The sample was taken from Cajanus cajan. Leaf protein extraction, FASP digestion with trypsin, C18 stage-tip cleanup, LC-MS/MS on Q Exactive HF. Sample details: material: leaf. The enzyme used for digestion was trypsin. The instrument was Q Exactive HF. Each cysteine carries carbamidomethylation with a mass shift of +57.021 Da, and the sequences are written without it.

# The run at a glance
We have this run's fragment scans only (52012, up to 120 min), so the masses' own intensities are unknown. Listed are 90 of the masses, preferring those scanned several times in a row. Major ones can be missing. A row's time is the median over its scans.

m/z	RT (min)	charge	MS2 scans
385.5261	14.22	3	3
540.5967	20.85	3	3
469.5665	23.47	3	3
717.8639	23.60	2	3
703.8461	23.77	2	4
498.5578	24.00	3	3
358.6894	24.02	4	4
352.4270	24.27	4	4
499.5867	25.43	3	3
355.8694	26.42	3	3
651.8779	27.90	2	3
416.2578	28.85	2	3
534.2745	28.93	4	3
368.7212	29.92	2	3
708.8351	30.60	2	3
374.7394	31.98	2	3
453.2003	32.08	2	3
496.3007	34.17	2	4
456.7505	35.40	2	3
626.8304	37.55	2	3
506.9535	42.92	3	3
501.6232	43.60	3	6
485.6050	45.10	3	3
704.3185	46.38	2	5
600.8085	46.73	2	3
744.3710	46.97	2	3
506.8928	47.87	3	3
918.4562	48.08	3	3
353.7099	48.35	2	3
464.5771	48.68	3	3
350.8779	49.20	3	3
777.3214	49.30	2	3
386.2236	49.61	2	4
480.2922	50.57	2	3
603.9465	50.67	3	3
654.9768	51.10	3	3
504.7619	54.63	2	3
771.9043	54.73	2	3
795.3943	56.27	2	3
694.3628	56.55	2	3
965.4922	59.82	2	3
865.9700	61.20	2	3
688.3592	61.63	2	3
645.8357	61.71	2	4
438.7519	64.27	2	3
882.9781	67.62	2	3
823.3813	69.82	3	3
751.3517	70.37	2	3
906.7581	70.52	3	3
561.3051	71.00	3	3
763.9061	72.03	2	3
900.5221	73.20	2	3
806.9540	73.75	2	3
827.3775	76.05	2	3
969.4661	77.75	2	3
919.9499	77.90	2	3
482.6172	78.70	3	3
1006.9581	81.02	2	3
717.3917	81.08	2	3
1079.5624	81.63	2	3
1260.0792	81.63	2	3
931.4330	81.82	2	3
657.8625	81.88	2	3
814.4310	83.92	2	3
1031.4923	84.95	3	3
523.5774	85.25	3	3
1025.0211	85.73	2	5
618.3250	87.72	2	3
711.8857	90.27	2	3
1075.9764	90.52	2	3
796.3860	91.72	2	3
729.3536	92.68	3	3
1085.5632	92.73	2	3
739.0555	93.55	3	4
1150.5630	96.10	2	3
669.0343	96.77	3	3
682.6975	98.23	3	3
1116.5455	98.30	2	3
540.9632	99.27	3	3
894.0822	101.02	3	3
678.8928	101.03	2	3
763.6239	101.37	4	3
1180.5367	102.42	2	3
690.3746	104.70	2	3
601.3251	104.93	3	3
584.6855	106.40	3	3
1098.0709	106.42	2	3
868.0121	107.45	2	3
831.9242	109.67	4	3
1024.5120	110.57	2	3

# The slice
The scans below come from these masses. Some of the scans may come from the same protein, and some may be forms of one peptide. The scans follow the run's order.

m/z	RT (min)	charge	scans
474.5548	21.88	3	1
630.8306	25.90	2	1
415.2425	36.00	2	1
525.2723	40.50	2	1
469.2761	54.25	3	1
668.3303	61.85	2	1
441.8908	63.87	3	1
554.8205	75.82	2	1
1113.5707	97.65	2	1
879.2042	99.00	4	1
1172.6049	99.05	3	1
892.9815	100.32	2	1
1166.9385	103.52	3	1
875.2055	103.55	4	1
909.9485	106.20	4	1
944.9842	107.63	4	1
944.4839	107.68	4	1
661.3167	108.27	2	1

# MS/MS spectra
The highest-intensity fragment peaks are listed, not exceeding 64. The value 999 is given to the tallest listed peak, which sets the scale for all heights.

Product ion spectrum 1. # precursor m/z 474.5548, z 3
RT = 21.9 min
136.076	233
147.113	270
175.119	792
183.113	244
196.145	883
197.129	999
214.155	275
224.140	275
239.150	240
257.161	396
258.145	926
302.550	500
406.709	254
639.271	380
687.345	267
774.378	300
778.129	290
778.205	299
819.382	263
Peak identities: no ion series assigned
Leading candidate: not identified

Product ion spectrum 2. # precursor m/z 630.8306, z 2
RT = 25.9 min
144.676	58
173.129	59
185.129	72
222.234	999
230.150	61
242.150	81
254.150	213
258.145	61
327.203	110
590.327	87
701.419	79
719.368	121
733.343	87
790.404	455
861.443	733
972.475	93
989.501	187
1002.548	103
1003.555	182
Peak identities:
  590.327 y5
  719.368 y6 +E
  790.404 y7 +A
  861.443 y8 +A
  989.501 y9 +Q
  972.475 y9-NH3
  254.150 b3-H2O
  242.150 internal LQ
Leading candidate: ASLQAAEETGRK
Posterior probability: 90%
From: Protein arginine N-methyltransferase (KK1_003470, A0A151SR51)

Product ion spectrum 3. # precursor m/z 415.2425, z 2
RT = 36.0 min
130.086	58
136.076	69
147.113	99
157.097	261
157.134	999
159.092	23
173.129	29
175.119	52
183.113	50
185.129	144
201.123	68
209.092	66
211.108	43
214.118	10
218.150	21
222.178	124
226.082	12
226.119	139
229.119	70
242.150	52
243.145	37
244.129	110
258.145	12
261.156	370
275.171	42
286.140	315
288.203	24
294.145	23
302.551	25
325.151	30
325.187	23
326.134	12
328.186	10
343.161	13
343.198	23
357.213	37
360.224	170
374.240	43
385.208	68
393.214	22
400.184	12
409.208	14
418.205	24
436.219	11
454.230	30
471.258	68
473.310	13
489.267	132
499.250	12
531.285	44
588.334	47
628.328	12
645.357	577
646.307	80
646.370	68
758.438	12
Peak identities:
  147.113 y1 +K
  261.156 y2 +N
  360.224 y3 +V
  489.267 y4 +E
  588.334 y5 +V
  645.357 y6 +G
  758.438 y7 +I
  185.129 b2 +AI
  242.150 b3 +G
  130.086 y1-NH3
  243.145 y2-H2O
  244.129 y2-NH3
  343.198 y3-NH3
  471.258 y4-H2O
  628.328 y6-NH3
  157.134 a2
  157.097 internal GV
  201.123 internal VE-CO
  211.108 internal VE-H2O
  214.118 internal VN
  229.119 internal VE
  286.140 internal GVE
  325.151 internal EVN-H2O
  328.186 internal VEV
  343.161 internal EVN
  385.208 internal GVEV
Leading candidate: AIGVEVNK
Posterior probability: 99%
From: 60S ribosomal protein L21-1 (KK1_010907, A0A151TX55)

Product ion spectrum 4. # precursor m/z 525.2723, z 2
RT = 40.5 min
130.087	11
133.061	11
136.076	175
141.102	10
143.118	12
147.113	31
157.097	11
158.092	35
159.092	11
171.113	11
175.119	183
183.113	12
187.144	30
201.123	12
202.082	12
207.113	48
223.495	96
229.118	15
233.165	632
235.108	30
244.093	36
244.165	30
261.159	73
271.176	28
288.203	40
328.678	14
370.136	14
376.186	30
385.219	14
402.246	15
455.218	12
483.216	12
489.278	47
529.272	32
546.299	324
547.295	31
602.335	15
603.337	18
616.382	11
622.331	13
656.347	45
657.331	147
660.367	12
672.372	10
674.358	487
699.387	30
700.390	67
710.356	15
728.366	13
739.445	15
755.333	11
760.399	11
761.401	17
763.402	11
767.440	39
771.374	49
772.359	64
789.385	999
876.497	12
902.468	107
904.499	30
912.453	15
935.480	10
Peak identities:
  175.119 y1 +R
  288.203 y2 +L
  402.246 y3 +N
  489.278 y4 +S
  546.299 y5 +G
  674.358 y6 +Q
  789.385 y7 +D
  902.468 y8 +I
  261.159 b2 +FI
  376.186 b3 +D
  158.092 y1-NH3
  271.176 y2-NH3
  385.219 y3-NH3
  529.272 y5-NH3
  656.347 y6-H2O
  657.331 y6-NH3
  328.678 y6-H2O 2+
  771.374 y7-H2O
  772.359 y7-NH3
  233.165 a2
  201.123 internal ID-CO
  202.082 internal SN
  229.118 internal ID
  244.093 internal DQ
Leading candidate: FIDQGSNLR
Posterior probability: 99%
From: Signal peptidase complex subunit 3 (KK1_041379, A0A151R4G4)

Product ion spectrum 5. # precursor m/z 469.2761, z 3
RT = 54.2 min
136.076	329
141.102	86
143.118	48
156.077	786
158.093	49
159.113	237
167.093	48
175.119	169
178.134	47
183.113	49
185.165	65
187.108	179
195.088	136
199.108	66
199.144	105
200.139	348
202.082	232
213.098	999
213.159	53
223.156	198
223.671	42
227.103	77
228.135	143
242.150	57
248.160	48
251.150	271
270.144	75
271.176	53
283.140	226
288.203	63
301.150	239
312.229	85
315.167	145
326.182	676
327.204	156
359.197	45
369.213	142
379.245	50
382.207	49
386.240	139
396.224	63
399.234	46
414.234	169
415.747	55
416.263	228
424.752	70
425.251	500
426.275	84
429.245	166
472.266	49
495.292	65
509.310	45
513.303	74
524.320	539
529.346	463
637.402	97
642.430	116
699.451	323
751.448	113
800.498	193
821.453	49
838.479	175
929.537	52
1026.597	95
Peak identities: no ion series assigned
Leading candidate: none found

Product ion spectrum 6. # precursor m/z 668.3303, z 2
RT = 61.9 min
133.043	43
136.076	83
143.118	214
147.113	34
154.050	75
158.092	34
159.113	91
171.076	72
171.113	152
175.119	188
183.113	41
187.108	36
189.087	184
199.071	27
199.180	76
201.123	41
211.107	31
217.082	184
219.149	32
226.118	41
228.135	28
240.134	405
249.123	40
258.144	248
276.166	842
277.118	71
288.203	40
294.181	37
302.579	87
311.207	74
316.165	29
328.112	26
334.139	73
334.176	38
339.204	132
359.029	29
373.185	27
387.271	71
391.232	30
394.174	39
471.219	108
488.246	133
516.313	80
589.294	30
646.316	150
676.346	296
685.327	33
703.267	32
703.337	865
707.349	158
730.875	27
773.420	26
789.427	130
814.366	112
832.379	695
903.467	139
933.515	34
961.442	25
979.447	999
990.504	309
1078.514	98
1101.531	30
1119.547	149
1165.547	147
Peak identities:
  175.119 y1 +R
  276.166 y2 +T
  488.246 y4 +PD
  589.294 y5 +T
  646.316 y6 +G
  703.337 y7 +G
  832.379 y8 +E
  979.447 y9 +F
  1078.514 y10 +V
  1165.547 y11 +S
  171.113 b2 +GL
  258.144 b3 +S
  158.092 y1-NH3
  373.185 y3-H2O
  471.219 y4-NH3
  685.327 y7-H2O
  814.366 y8-H2O
  961.442 y9-H2O
  240.134 b3-H2O
  339.204 b4-H2O
  143.118 a2
  159.113 internal SV-CO
  183.113 internal LS-H2O
  187.108 internal SV
  201.123 internal LS
  249.123 internal FE-CO
  277.118 internal FE
  316.165 internal SVF-H2O
  334.139 internal FEG
  334.176 internal SVF
Leading candidate: GLSVFEGGTPDTR
Posterior probability: 99%
From: Alpha-amylase (KK1_027257, A0A151S7Y0)
Likely co-fragmented peptide: SEESNLCEVLR, 2+, precursor 668.31. Ions: b2 217.082, y2 288.203, y3 387.271, y4 516.313, y5 676.346, y6 789.427, y7 903.467, y8 990.504, y9 1119.547

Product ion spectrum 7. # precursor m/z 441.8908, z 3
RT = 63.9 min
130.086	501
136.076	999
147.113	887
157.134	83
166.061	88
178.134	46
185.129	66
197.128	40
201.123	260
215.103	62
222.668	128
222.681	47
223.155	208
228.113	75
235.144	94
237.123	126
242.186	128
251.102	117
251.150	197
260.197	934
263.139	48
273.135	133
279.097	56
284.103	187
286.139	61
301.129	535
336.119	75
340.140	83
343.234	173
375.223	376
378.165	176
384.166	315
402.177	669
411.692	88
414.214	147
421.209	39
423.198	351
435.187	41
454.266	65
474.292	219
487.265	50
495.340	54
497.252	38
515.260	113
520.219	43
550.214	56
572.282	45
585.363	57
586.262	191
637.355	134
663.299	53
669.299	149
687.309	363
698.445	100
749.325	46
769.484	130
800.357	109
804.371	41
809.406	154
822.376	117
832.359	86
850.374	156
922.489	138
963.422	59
Peak identities:
  147.113 y1 +K
  260.197 y2 +I
  375.223 y3 +D
  474.292 y4 +V
  637.355 y5 +Y
  809.406 y7 +GD
  922.489 y8 +I
  402.177 b3 +TYH
  515.260 b4 +I
  572.282 b5 +G
  687.309 b6 +D
  850.374 b7 +Y
  130.086 y1-NH3
  242.186 y2-H2O
  384.166 b3-H2O
  497.252 b4-H2O
  669.299 b6-H2O
  832.359 b7-H2O
  237.123 a2
  487.265 a4
  822.376 a7
  215.103 internal VD
  223.155 internal HI-CO
  235.144 internal YV-CO
  251.102 internal DY-CO
  251.150 internal HI
  263.139 internal YV
  273.135 internal YH-CO
  279.097 internal DY
  286.139 internal IGD
  301.129 internal YH
  336.119 internal GDY
  378.165 internal DYV
  414.214 internal YHI
  423.198 internal HIGD
  435.187 internal GDYV
  136.076 immonium Y
Leading candidate: TYHIGDYVDIK
Posterior probability: 99%
From: 60S ribosomal protein L21-1 (KK1_010907, A0A151TX55)
Likely co-fragmented peptide: IALIEPVK, 2+, precursor 441.79. Ions: b2 185.129, y3 343.234, y5 585.363, y6 698.445, y7 769.484

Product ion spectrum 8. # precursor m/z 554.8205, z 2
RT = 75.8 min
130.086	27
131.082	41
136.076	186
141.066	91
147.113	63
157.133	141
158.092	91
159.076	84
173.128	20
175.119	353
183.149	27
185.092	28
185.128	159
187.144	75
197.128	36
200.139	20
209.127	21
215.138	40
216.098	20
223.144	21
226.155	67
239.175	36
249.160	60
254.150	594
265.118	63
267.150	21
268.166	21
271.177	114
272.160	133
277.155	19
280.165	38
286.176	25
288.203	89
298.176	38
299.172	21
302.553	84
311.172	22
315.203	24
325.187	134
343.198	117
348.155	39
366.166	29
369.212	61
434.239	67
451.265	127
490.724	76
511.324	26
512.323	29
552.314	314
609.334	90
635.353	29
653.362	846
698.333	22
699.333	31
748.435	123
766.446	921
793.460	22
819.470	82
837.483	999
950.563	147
Peak identities:
  175.119 y1 +R
  288.203 y2 +L
  451.265 y3 +Y
  552.314 y4 +T
  653.362 y5 +T
  766.446 y6 +L
  837.483 y7 +A
  950.563 y8 +I
  159.076 b2 +GT
  272.160 b3 +I
  343.198 b4 +A
  158.092 y1-NH3
  271.177 y2-NH3
  434.239 y3-NH3
  635.353 y5-H2O
  748.435 y6-H2O
  819.470 y7-H2O
  141.066 b2-H2O
  254.150 b3-H2O
  325.187 b4-H2O
  131.082 a2
  315.203 a4
  157.133 internal IA-CO
  185.128 internal IA
  187.144 internal TI-CO
  197.128 internal TI-H2O
  215.138 internal TI
  249.160 internal YL-CO
  265.118 internal TY
  268.166 internal TIA-H2O
  277.155 internal YL
  286.176 internal TIA
  348.155 internal TTY-H2O
  366.166 internal TTY
  136.076 immonium Y
Leading candidate: GTIALTTYLR
Posterior probability: 99%
From: 60S ribosomal protein L21-1 (KK1_010907, A0A151TX55)

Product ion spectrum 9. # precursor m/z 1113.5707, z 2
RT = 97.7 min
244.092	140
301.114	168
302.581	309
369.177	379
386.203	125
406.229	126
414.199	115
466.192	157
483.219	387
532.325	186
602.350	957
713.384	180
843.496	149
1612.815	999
Peak identities:
  406.229 y4
  602.350 y6 +PV
  843.496 y8 +LQ
  1612.815 y15
  244.092 b2 +QD
  301.114 b3 +G
  414.199 b4 +I
  713.384 y7-NH3
  483.219 b5-H2O
  386.203 a4
Leading candidate: QDGISIPSSYTSFLQPVTASK
Posterior probability: 90%
From: Protein arginine N-methyltransferase (KK1_003470, A0A151SR51)

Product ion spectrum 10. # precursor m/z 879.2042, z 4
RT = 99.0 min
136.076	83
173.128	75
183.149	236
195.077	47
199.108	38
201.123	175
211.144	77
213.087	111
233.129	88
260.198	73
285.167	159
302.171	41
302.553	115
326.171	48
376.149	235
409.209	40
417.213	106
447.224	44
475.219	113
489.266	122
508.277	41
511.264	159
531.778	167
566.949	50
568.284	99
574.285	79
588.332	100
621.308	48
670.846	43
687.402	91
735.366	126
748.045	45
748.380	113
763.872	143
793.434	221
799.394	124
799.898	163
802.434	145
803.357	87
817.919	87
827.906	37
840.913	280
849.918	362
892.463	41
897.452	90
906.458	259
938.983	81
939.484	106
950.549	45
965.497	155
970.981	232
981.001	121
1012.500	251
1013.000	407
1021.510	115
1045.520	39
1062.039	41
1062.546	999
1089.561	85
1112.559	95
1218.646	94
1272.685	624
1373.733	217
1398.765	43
Peak identities:
  260.198 y2 +LK
  489.266 y4 +ND
  588.332 y5 +V
  687.402 y6 +V
  802.434 y7 +D
  965.497 y8 +Y
  1062.546 y9 +P
  531.778 y9 2+
  1272.685 y11 +PI
  1373.733 y12 +T
  285.167 b2 +RQ
  511.264 b4 +PE
  568.284 b5 +G
  793.434 b7 +PK
  621.308 b11 2+
  670.846 b12 2+ +V
  735.366 b13 2+ +E
  763.872 b14 2+ +G
  799.394 b15 2+ +A
  849.918 b16 2+ +T
  566.949 b16 3+
  906.458 b17 2+ +L
  970.981 b18 2+ +E
  1021.510 b19 2+ +T
  748.045 b21 3+ +VT
  1045.520 y9-NH3
  840.913 b16-H2O 2+
  897.452 b17-H2O 2+
  1012.500 b19-H2O 2+
  1013.000 b19-NH3 2+
  1062.039 b20-H2O 2+
  1112.559 b21-H2O 2+
  173.128 internal TV-CO
  183.149 internal PI-CO
  199.108 internal TP
  201.123 internal TV
  211.144 internal PI
  302.171 internal TVT
  376.149 internal PYD
  475.219 internal PYDV
  574.285 internal PYDVV
  136.076 immonium Y
  748.380 b21 3+ M+1
  799.898 b15 2+ M+1
Leading candidate: RQPEGPKPGFM(+15.99)VEGATLETVTPIPYDVVNDLK
Posterior probability: 98%
From: 60S ribosomal protein L21-1 (KK1_010907, A0A151TX55)

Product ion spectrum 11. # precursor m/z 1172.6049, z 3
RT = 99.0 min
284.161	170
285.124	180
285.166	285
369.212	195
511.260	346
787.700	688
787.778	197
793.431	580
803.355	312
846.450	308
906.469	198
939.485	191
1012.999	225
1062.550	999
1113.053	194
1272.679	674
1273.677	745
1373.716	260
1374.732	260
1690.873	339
Peak identities:
  1062.550 y9
  1272.679 y11 +PI
  1373.716 y12 +T
  285.166 b2 +RQ
  511.260 b4 +PE
  793.431 b7 +GPK
  906.469 b17 2+
  1012.999 b19-NH3 2+
  1113.053 b21-NH3 2+
  1273.677 y11 M+1
Leading candidate: RQPEGPKPGFM(+15.99)VEGATLETVTPIPYDVVNDLK as its M+2 isotope
Posterior probability: 55%
From: 60S ribosomal protein L21-1 (KK1_010907, A0A151TX55), if the peptide is right

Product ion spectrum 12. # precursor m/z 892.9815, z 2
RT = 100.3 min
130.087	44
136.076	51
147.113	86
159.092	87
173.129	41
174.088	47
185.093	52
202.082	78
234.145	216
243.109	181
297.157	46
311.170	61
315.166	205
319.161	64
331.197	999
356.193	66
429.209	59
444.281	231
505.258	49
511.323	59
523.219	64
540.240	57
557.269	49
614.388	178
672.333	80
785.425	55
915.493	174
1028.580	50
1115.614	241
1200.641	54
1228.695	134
Peak identities:
  147.113 y1 +K
  234.145 y2 +S
  331.197 y3 +P
  444.281 y4 +I
  614.388 y6 +GI
  915.493 y8 +WD
  1028.580 y9 +L
  1115.614 y10 +S
  1228.695 y11 +I
  202.082 b2 +NS
  315.166 b3 +L
  429.209 b4 +N
  557.269 b5 +Q
  130.087 y1-NH3
  297.157 b3-H2O
  540.240 b5-NH3
  174.088 a2
  185.093 internal PS
  243.109 internal NQ
  356.193 internal LNQ
  159.092 immonium W
Leading candidate: NSLNQISLWDGIIPSK
Posterior probability: 99%
From: Signal peptidase complex subunit 3 (KK1_041379, A0A151R4G4)

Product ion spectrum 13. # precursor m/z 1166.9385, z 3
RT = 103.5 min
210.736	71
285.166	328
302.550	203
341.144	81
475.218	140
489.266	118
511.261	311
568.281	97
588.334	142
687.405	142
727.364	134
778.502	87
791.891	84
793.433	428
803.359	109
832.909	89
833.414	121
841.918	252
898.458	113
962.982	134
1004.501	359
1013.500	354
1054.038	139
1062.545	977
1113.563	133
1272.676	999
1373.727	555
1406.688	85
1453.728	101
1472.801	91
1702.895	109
Peak identities:
  489.266 y4
  588.334 y5 +V
  687.405 y6 +V
  1062.545 y9 +PYD
  1272.676 y11 +PI
  1373.727 y12 +T
  1472.801 y13 +V
  1702.895 y15 +ET
  285.166 b2 +RQ
  511.261 b4 +PE
  568.281 b5 +G
  793.433 b7 +PK
  1453.728 b13
  727.364 b13 2+
  841.918 b16 2+ +GAT
  898.458 b17 2+ +L
  962.982 b18 2+ +E
  1013.500 b19 2+ +T
  1113.563 b21 2+ +VT
  832.909 b16-H2O 2+
  1004.501 b19-H2O 2+
  1054.038 b20-H2O 2+
  475.218 internal PYDV
  833.414 b16-H2O 2+ M+1
Leading candidate: RQPEGPKPGFMVEGATLETVTPIPYDVVNDLK as its M+1 isotope
Posterior probability: 90%
From: 60S ribosomal protein L21-1 (KK1_010907, A0A151TX55)

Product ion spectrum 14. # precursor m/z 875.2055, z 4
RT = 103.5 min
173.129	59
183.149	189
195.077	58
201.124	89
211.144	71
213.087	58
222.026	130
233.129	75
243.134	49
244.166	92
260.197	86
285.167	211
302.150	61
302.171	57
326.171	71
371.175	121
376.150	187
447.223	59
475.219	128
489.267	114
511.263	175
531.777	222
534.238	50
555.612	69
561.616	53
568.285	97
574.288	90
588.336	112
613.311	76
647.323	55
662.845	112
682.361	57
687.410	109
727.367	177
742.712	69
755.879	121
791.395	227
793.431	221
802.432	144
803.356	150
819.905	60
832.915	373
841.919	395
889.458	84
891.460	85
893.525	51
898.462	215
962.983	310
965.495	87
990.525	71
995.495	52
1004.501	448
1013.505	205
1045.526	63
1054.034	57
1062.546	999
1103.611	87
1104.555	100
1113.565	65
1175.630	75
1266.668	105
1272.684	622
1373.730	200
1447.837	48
Compared with scan 10, this peptide measures about 15.99 Da lighter. Recurring here: scan 10's y5, y6, y7, y8, y9, y9 2+, y11 and y12. Moved by the same mass, divided by the ion's charge: scan 10's b11 2+ to 613.311, b12 2+ to 662.845, b13 2+ to 727.367, b14 2+ to 755.879, b15 2+ to 791.395.
Peak identities:
  260.197 y2 +LK
  489.267 y4 +ND
  588.336 y5 +V
  687.410 y6 +V
  802.432 y7 +D
  965.495 y8 +Y
  1062.546 y9 +P
  531.777 y9 2+
  1175.630 y10 +I
  1272.684 y11 +P
  1373.730 y12 +T
  285.167 b2 +RQ
  511.263 b4 +PE
  568.285 b5 +G
  793.431 b7 +PK
  613.311 b11 2+
  662.845 b12 2+ +V
  727.367 b13 2+ +E
  755.879 b14 2+ +G
  791.395 b15 2+ +A
  841.919 b16 2+ +T
  561.616 b16 3+
  898.462 b17 2+ +L
  962.983 b18 2+ +E
  1013.505 b19 2+ +T
  1113.565 b21 2+ +VT
  742.712 b21 3+
  1045.526 y9-NH3
  647.323 b6-H2O
  832.915 b16-H2O 2+
  889.458 b17-H2O 2+
  1004.501 b19-H2O 2+
  1054.034 b20-H2O 2+
  1104.555 b21-H2O 2+
  173.129 internal TV-CO
  183.149 internal PI-CO
  201.124 internal TV
  211.144 internal PI
  243.134 internal LE
  302.150 internal PGF
  302.171 internal TVT
  376.150 internal PYD
  475.219 internal PYDV
  574.288 internal PYDVV
Leading candidate: RQPEGPKPGFMVEGATLETVTPIPYDVVNDLK
Posterior probability: 99%
From: 60S ribosomal protein L21-1 (KK1_010907, A0A151TX55)

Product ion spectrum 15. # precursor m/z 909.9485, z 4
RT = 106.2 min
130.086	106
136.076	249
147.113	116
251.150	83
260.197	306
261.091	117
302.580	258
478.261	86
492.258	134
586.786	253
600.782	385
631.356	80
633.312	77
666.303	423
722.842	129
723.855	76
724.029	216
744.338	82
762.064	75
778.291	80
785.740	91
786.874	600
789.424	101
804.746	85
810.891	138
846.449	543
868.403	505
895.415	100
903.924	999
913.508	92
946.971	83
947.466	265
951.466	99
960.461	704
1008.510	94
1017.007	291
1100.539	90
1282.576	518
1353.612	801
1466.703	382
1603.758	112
Peak identities: no ion series assigned
Leading candidate: no confident match

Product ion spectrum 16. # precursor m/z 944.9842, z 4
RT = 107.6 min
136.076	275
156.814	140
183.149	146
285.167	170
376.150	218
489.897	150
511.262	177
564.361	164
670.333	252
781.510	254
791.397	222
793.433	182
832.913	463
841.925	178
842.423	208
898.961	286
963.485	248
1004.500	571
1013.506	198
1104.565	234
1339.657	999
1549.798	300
Peak identities:
  1339.657 y12
  670.333 y12 2+
  1549.798 y14 +PI
  285.167 b2 +RQ
  511.262 b4 +PE
  793.433 b7 +GPK
  791.397 b15 2+
  841.925 b16 2+ +T
  1013.506 b19 2+ +LET
  832.913 b16-H2O 2+
  1004.500 b19-H2O 2+
  1104.565 b21-H2O 2+
  376.150 internal PYD
  136.076 immonium Y
  842.423 b16 2+ M+1
Leading candidate: RQPEGPKPGFMVEGATLETVTPIPYDVVNDLKGGY as its M+2 isotope
Posterior probability: 60%
From: 60S ribosomal protein L21-1 (KK1_010907, A0A151TX55), if the peptide is right

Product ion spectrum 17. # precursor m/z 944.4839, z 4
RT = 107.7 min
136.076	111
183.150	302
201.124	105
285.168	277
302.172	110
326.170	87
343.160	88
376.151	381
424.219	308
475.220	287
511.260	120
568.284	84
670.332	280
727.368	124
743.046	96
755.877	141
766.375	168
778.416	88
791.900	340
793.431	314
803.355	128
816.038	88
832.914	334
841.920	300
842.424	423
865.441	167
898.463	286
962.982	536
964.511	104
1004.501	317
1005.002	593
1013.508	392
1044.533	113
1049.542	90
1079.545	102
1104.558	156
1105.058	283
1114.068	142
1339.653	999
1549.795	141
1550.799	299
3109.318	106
Relative to scan 14, the neutral mass is about 277.11 Da heavier. Recurring here: that scan's b5, b7, b13 2+, b14 2+, b16 2+, b17 2+, b18 2+ and b19 2+. Moved by the same mass: that scan's y4 to 766.375 (y7 here), y5 to 865.441 (y8 here), y6 to 964.511 (y9 here), y7 to 1079.545 (y10 here), y9 to 1339.653 (y12 here).
Peak identities:
  424.219 y4
  766.375 y7 +NDL
  865.441 y8 +V
  964.511 y9 +V
  1079.545 y10 +D
  1339.653 y12 +PY
  670.332 y12 2+
  1549.795 y14 +PI
  285.168 b2 +RQ
  511.260 b4 +PE
  568.284 b5 +G
  793.431 b7 +PK
  727.368 b13 2+
  755.877 b14 2+ +G
  841.920 b16 2+ +AT
  898.463 b17 2+ +L
  962.982 b18 2+ +E
  1013.508 b19 2+ +T
  832.914 b16-H2O 2+
  1004.501 b19-H2O 2+
  1005.002 b19-NH3 2+
  1104.558 b21-H2O 2+
  1105.058 b21-NH3 2+
  201.124 internal TV
  302.172 internal TVT
  343.160 internal NDL
  376.151 internal PYD
  475.220 internal PYDV
  136.076 immonium Y
  842.424 b16 2+ M+1
Leading candidate: RQPEGPKPGFMVEGATLETVTPIPYDVVNDLKGGY
Posterior probability: 99%
From: 60S ribosomal protein L21-1 (KK1_010907, A0A151TX55)

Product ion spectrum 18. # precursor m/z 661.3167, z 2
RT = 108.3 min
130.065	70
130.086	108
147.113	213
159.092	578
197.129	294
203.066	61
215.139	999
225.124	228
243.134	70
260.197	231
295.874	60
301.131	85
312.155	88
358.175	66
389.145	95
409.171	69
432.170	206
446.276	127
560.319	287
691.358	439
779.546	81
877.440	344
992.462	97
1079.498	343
Peak identities:
  147.113 y1 +K
  260.197 y2 +L
  446.276 y3 +W
  560.319 y4 +N
  691.358 y5 +M
  877.440 y6 +W
  992.462 y7 +D
  1079.498 y8 +S
  243.134 b2 +EL
  130.086 y1-NH3
  225.124 b2-H2O
  312.155 b3-H2O
  215.139 a2
  203.066 internal SD
  301.131 internal NW
  389.145 internal SDW
  432.170 internal WMN
  159.092 immonium W
Leading candidate: ELSDWMNWLK
Posterior probability: 99%
From: Alpha-amylase (KK1_027257, A0A151S7Y0)

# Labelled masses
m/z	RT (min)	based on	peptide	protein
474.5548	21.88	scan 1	unknown	-
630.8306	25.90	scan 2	ASLQAAEETGRK	Protein arginine N-methyltransferase (A0A151SR51)
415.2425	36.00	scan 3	AIGVEVNK	60S ribosomal protein L21-1 (A0A151TX55)
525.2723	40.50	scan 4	FIDQGSNLR	Signal peptidase complex subunit 3 (A0A151R4G4)
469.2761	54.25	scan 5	unknown	-
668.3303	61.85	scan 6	GLSVFEGGTPDTR	Alpha-amylase (A0A151S7Y0)
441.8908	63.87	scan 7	TYHIGDYVDIK	60S ribosomal protein L21-1 (A0A151TX55)
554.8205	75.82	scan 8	GTIALTTYLR	60S ribosomal protein L21-1 (A0A151TX55)
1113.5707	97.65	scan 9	QDGISIPSSYTSFLQPVTASK	Protein arginine N-methyltransferase (A0A151SR51)
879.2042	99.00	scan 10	RQPEGPKPGFM(+15.99)VEGATLETVTPIPYDVVNDLK	60S ribosomal protein L21-1 (A0A151TX55)
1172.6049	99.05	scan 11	RQPEGPKPGFM(+15.99)VEGATLETVTPIPYDVVNDLK as its M+2 isotope (uncertain)	60S ribosomal protein L21-1 (A0A151TX55), if the peptide is right
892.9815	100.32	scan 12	NSLNQISLWDGIIPSK	Signal peptidase complex subunit 3 (A0A151R4G4)
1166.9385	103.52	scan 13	RQPEGPKPGFMVEGATLETVTPIPYDVVNDLK as its M+1 isotope	60S ribosomal protein L21-1 (A0A151TX55)
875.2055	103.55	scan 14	RQPEGPKPGFMVEGATLETVTPIPYDVVNDLK	60S ribosomal protein L21-1 (A0A151TX55)
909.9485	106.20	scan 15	unknown	-
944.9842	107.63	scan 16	RQPEGPKPGFMVEGATLETVTPIPYDVVNDLKGGY as its M+2 isotope (uncertain)	60S ribosomal protein L21-1 (A0A151TX55), if the peptide is right
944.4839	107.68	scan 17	RQPEGPKPGFMVEGATLETVTPIPYDVVNDLKGGY	60S ribosomal protein L21-1 (A0A151TX55)
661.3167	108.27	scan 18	ELSDWMNWLK	Alpha-amylase (A0A151S7Y0)

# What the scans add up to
- Scans 2 and 9: 2 peptides of Protein arginine N-methyltransferase (KK1_003470, A0A151SR51). These scans cover residues 384-395 and 470-490 of its 646 residues.
- Scans 3, 7, 8, 10, 13, 14 and 17: 5 peptides of 60S ribosomal protein L21-1 (KK1_010907, A0A151TX55). These scans cover residues 23-43, 71-78 and 130-164 of its 164 residues. Scans 11 and 16 may belong here too.
- Scans 4 and 12: 2 peptides of Signal peptidase complex subunit 3 (KK1_041379, A0A151R4G4). These scans cover residues 93-108 and 123-131 of its 167 residues.
- Scans 6 and 18: 2 peptides of Alpha-amylase (KK1_027257, A0A151S7Y0). These scans cover residues 128-140 and 183-192 of its 424 residues.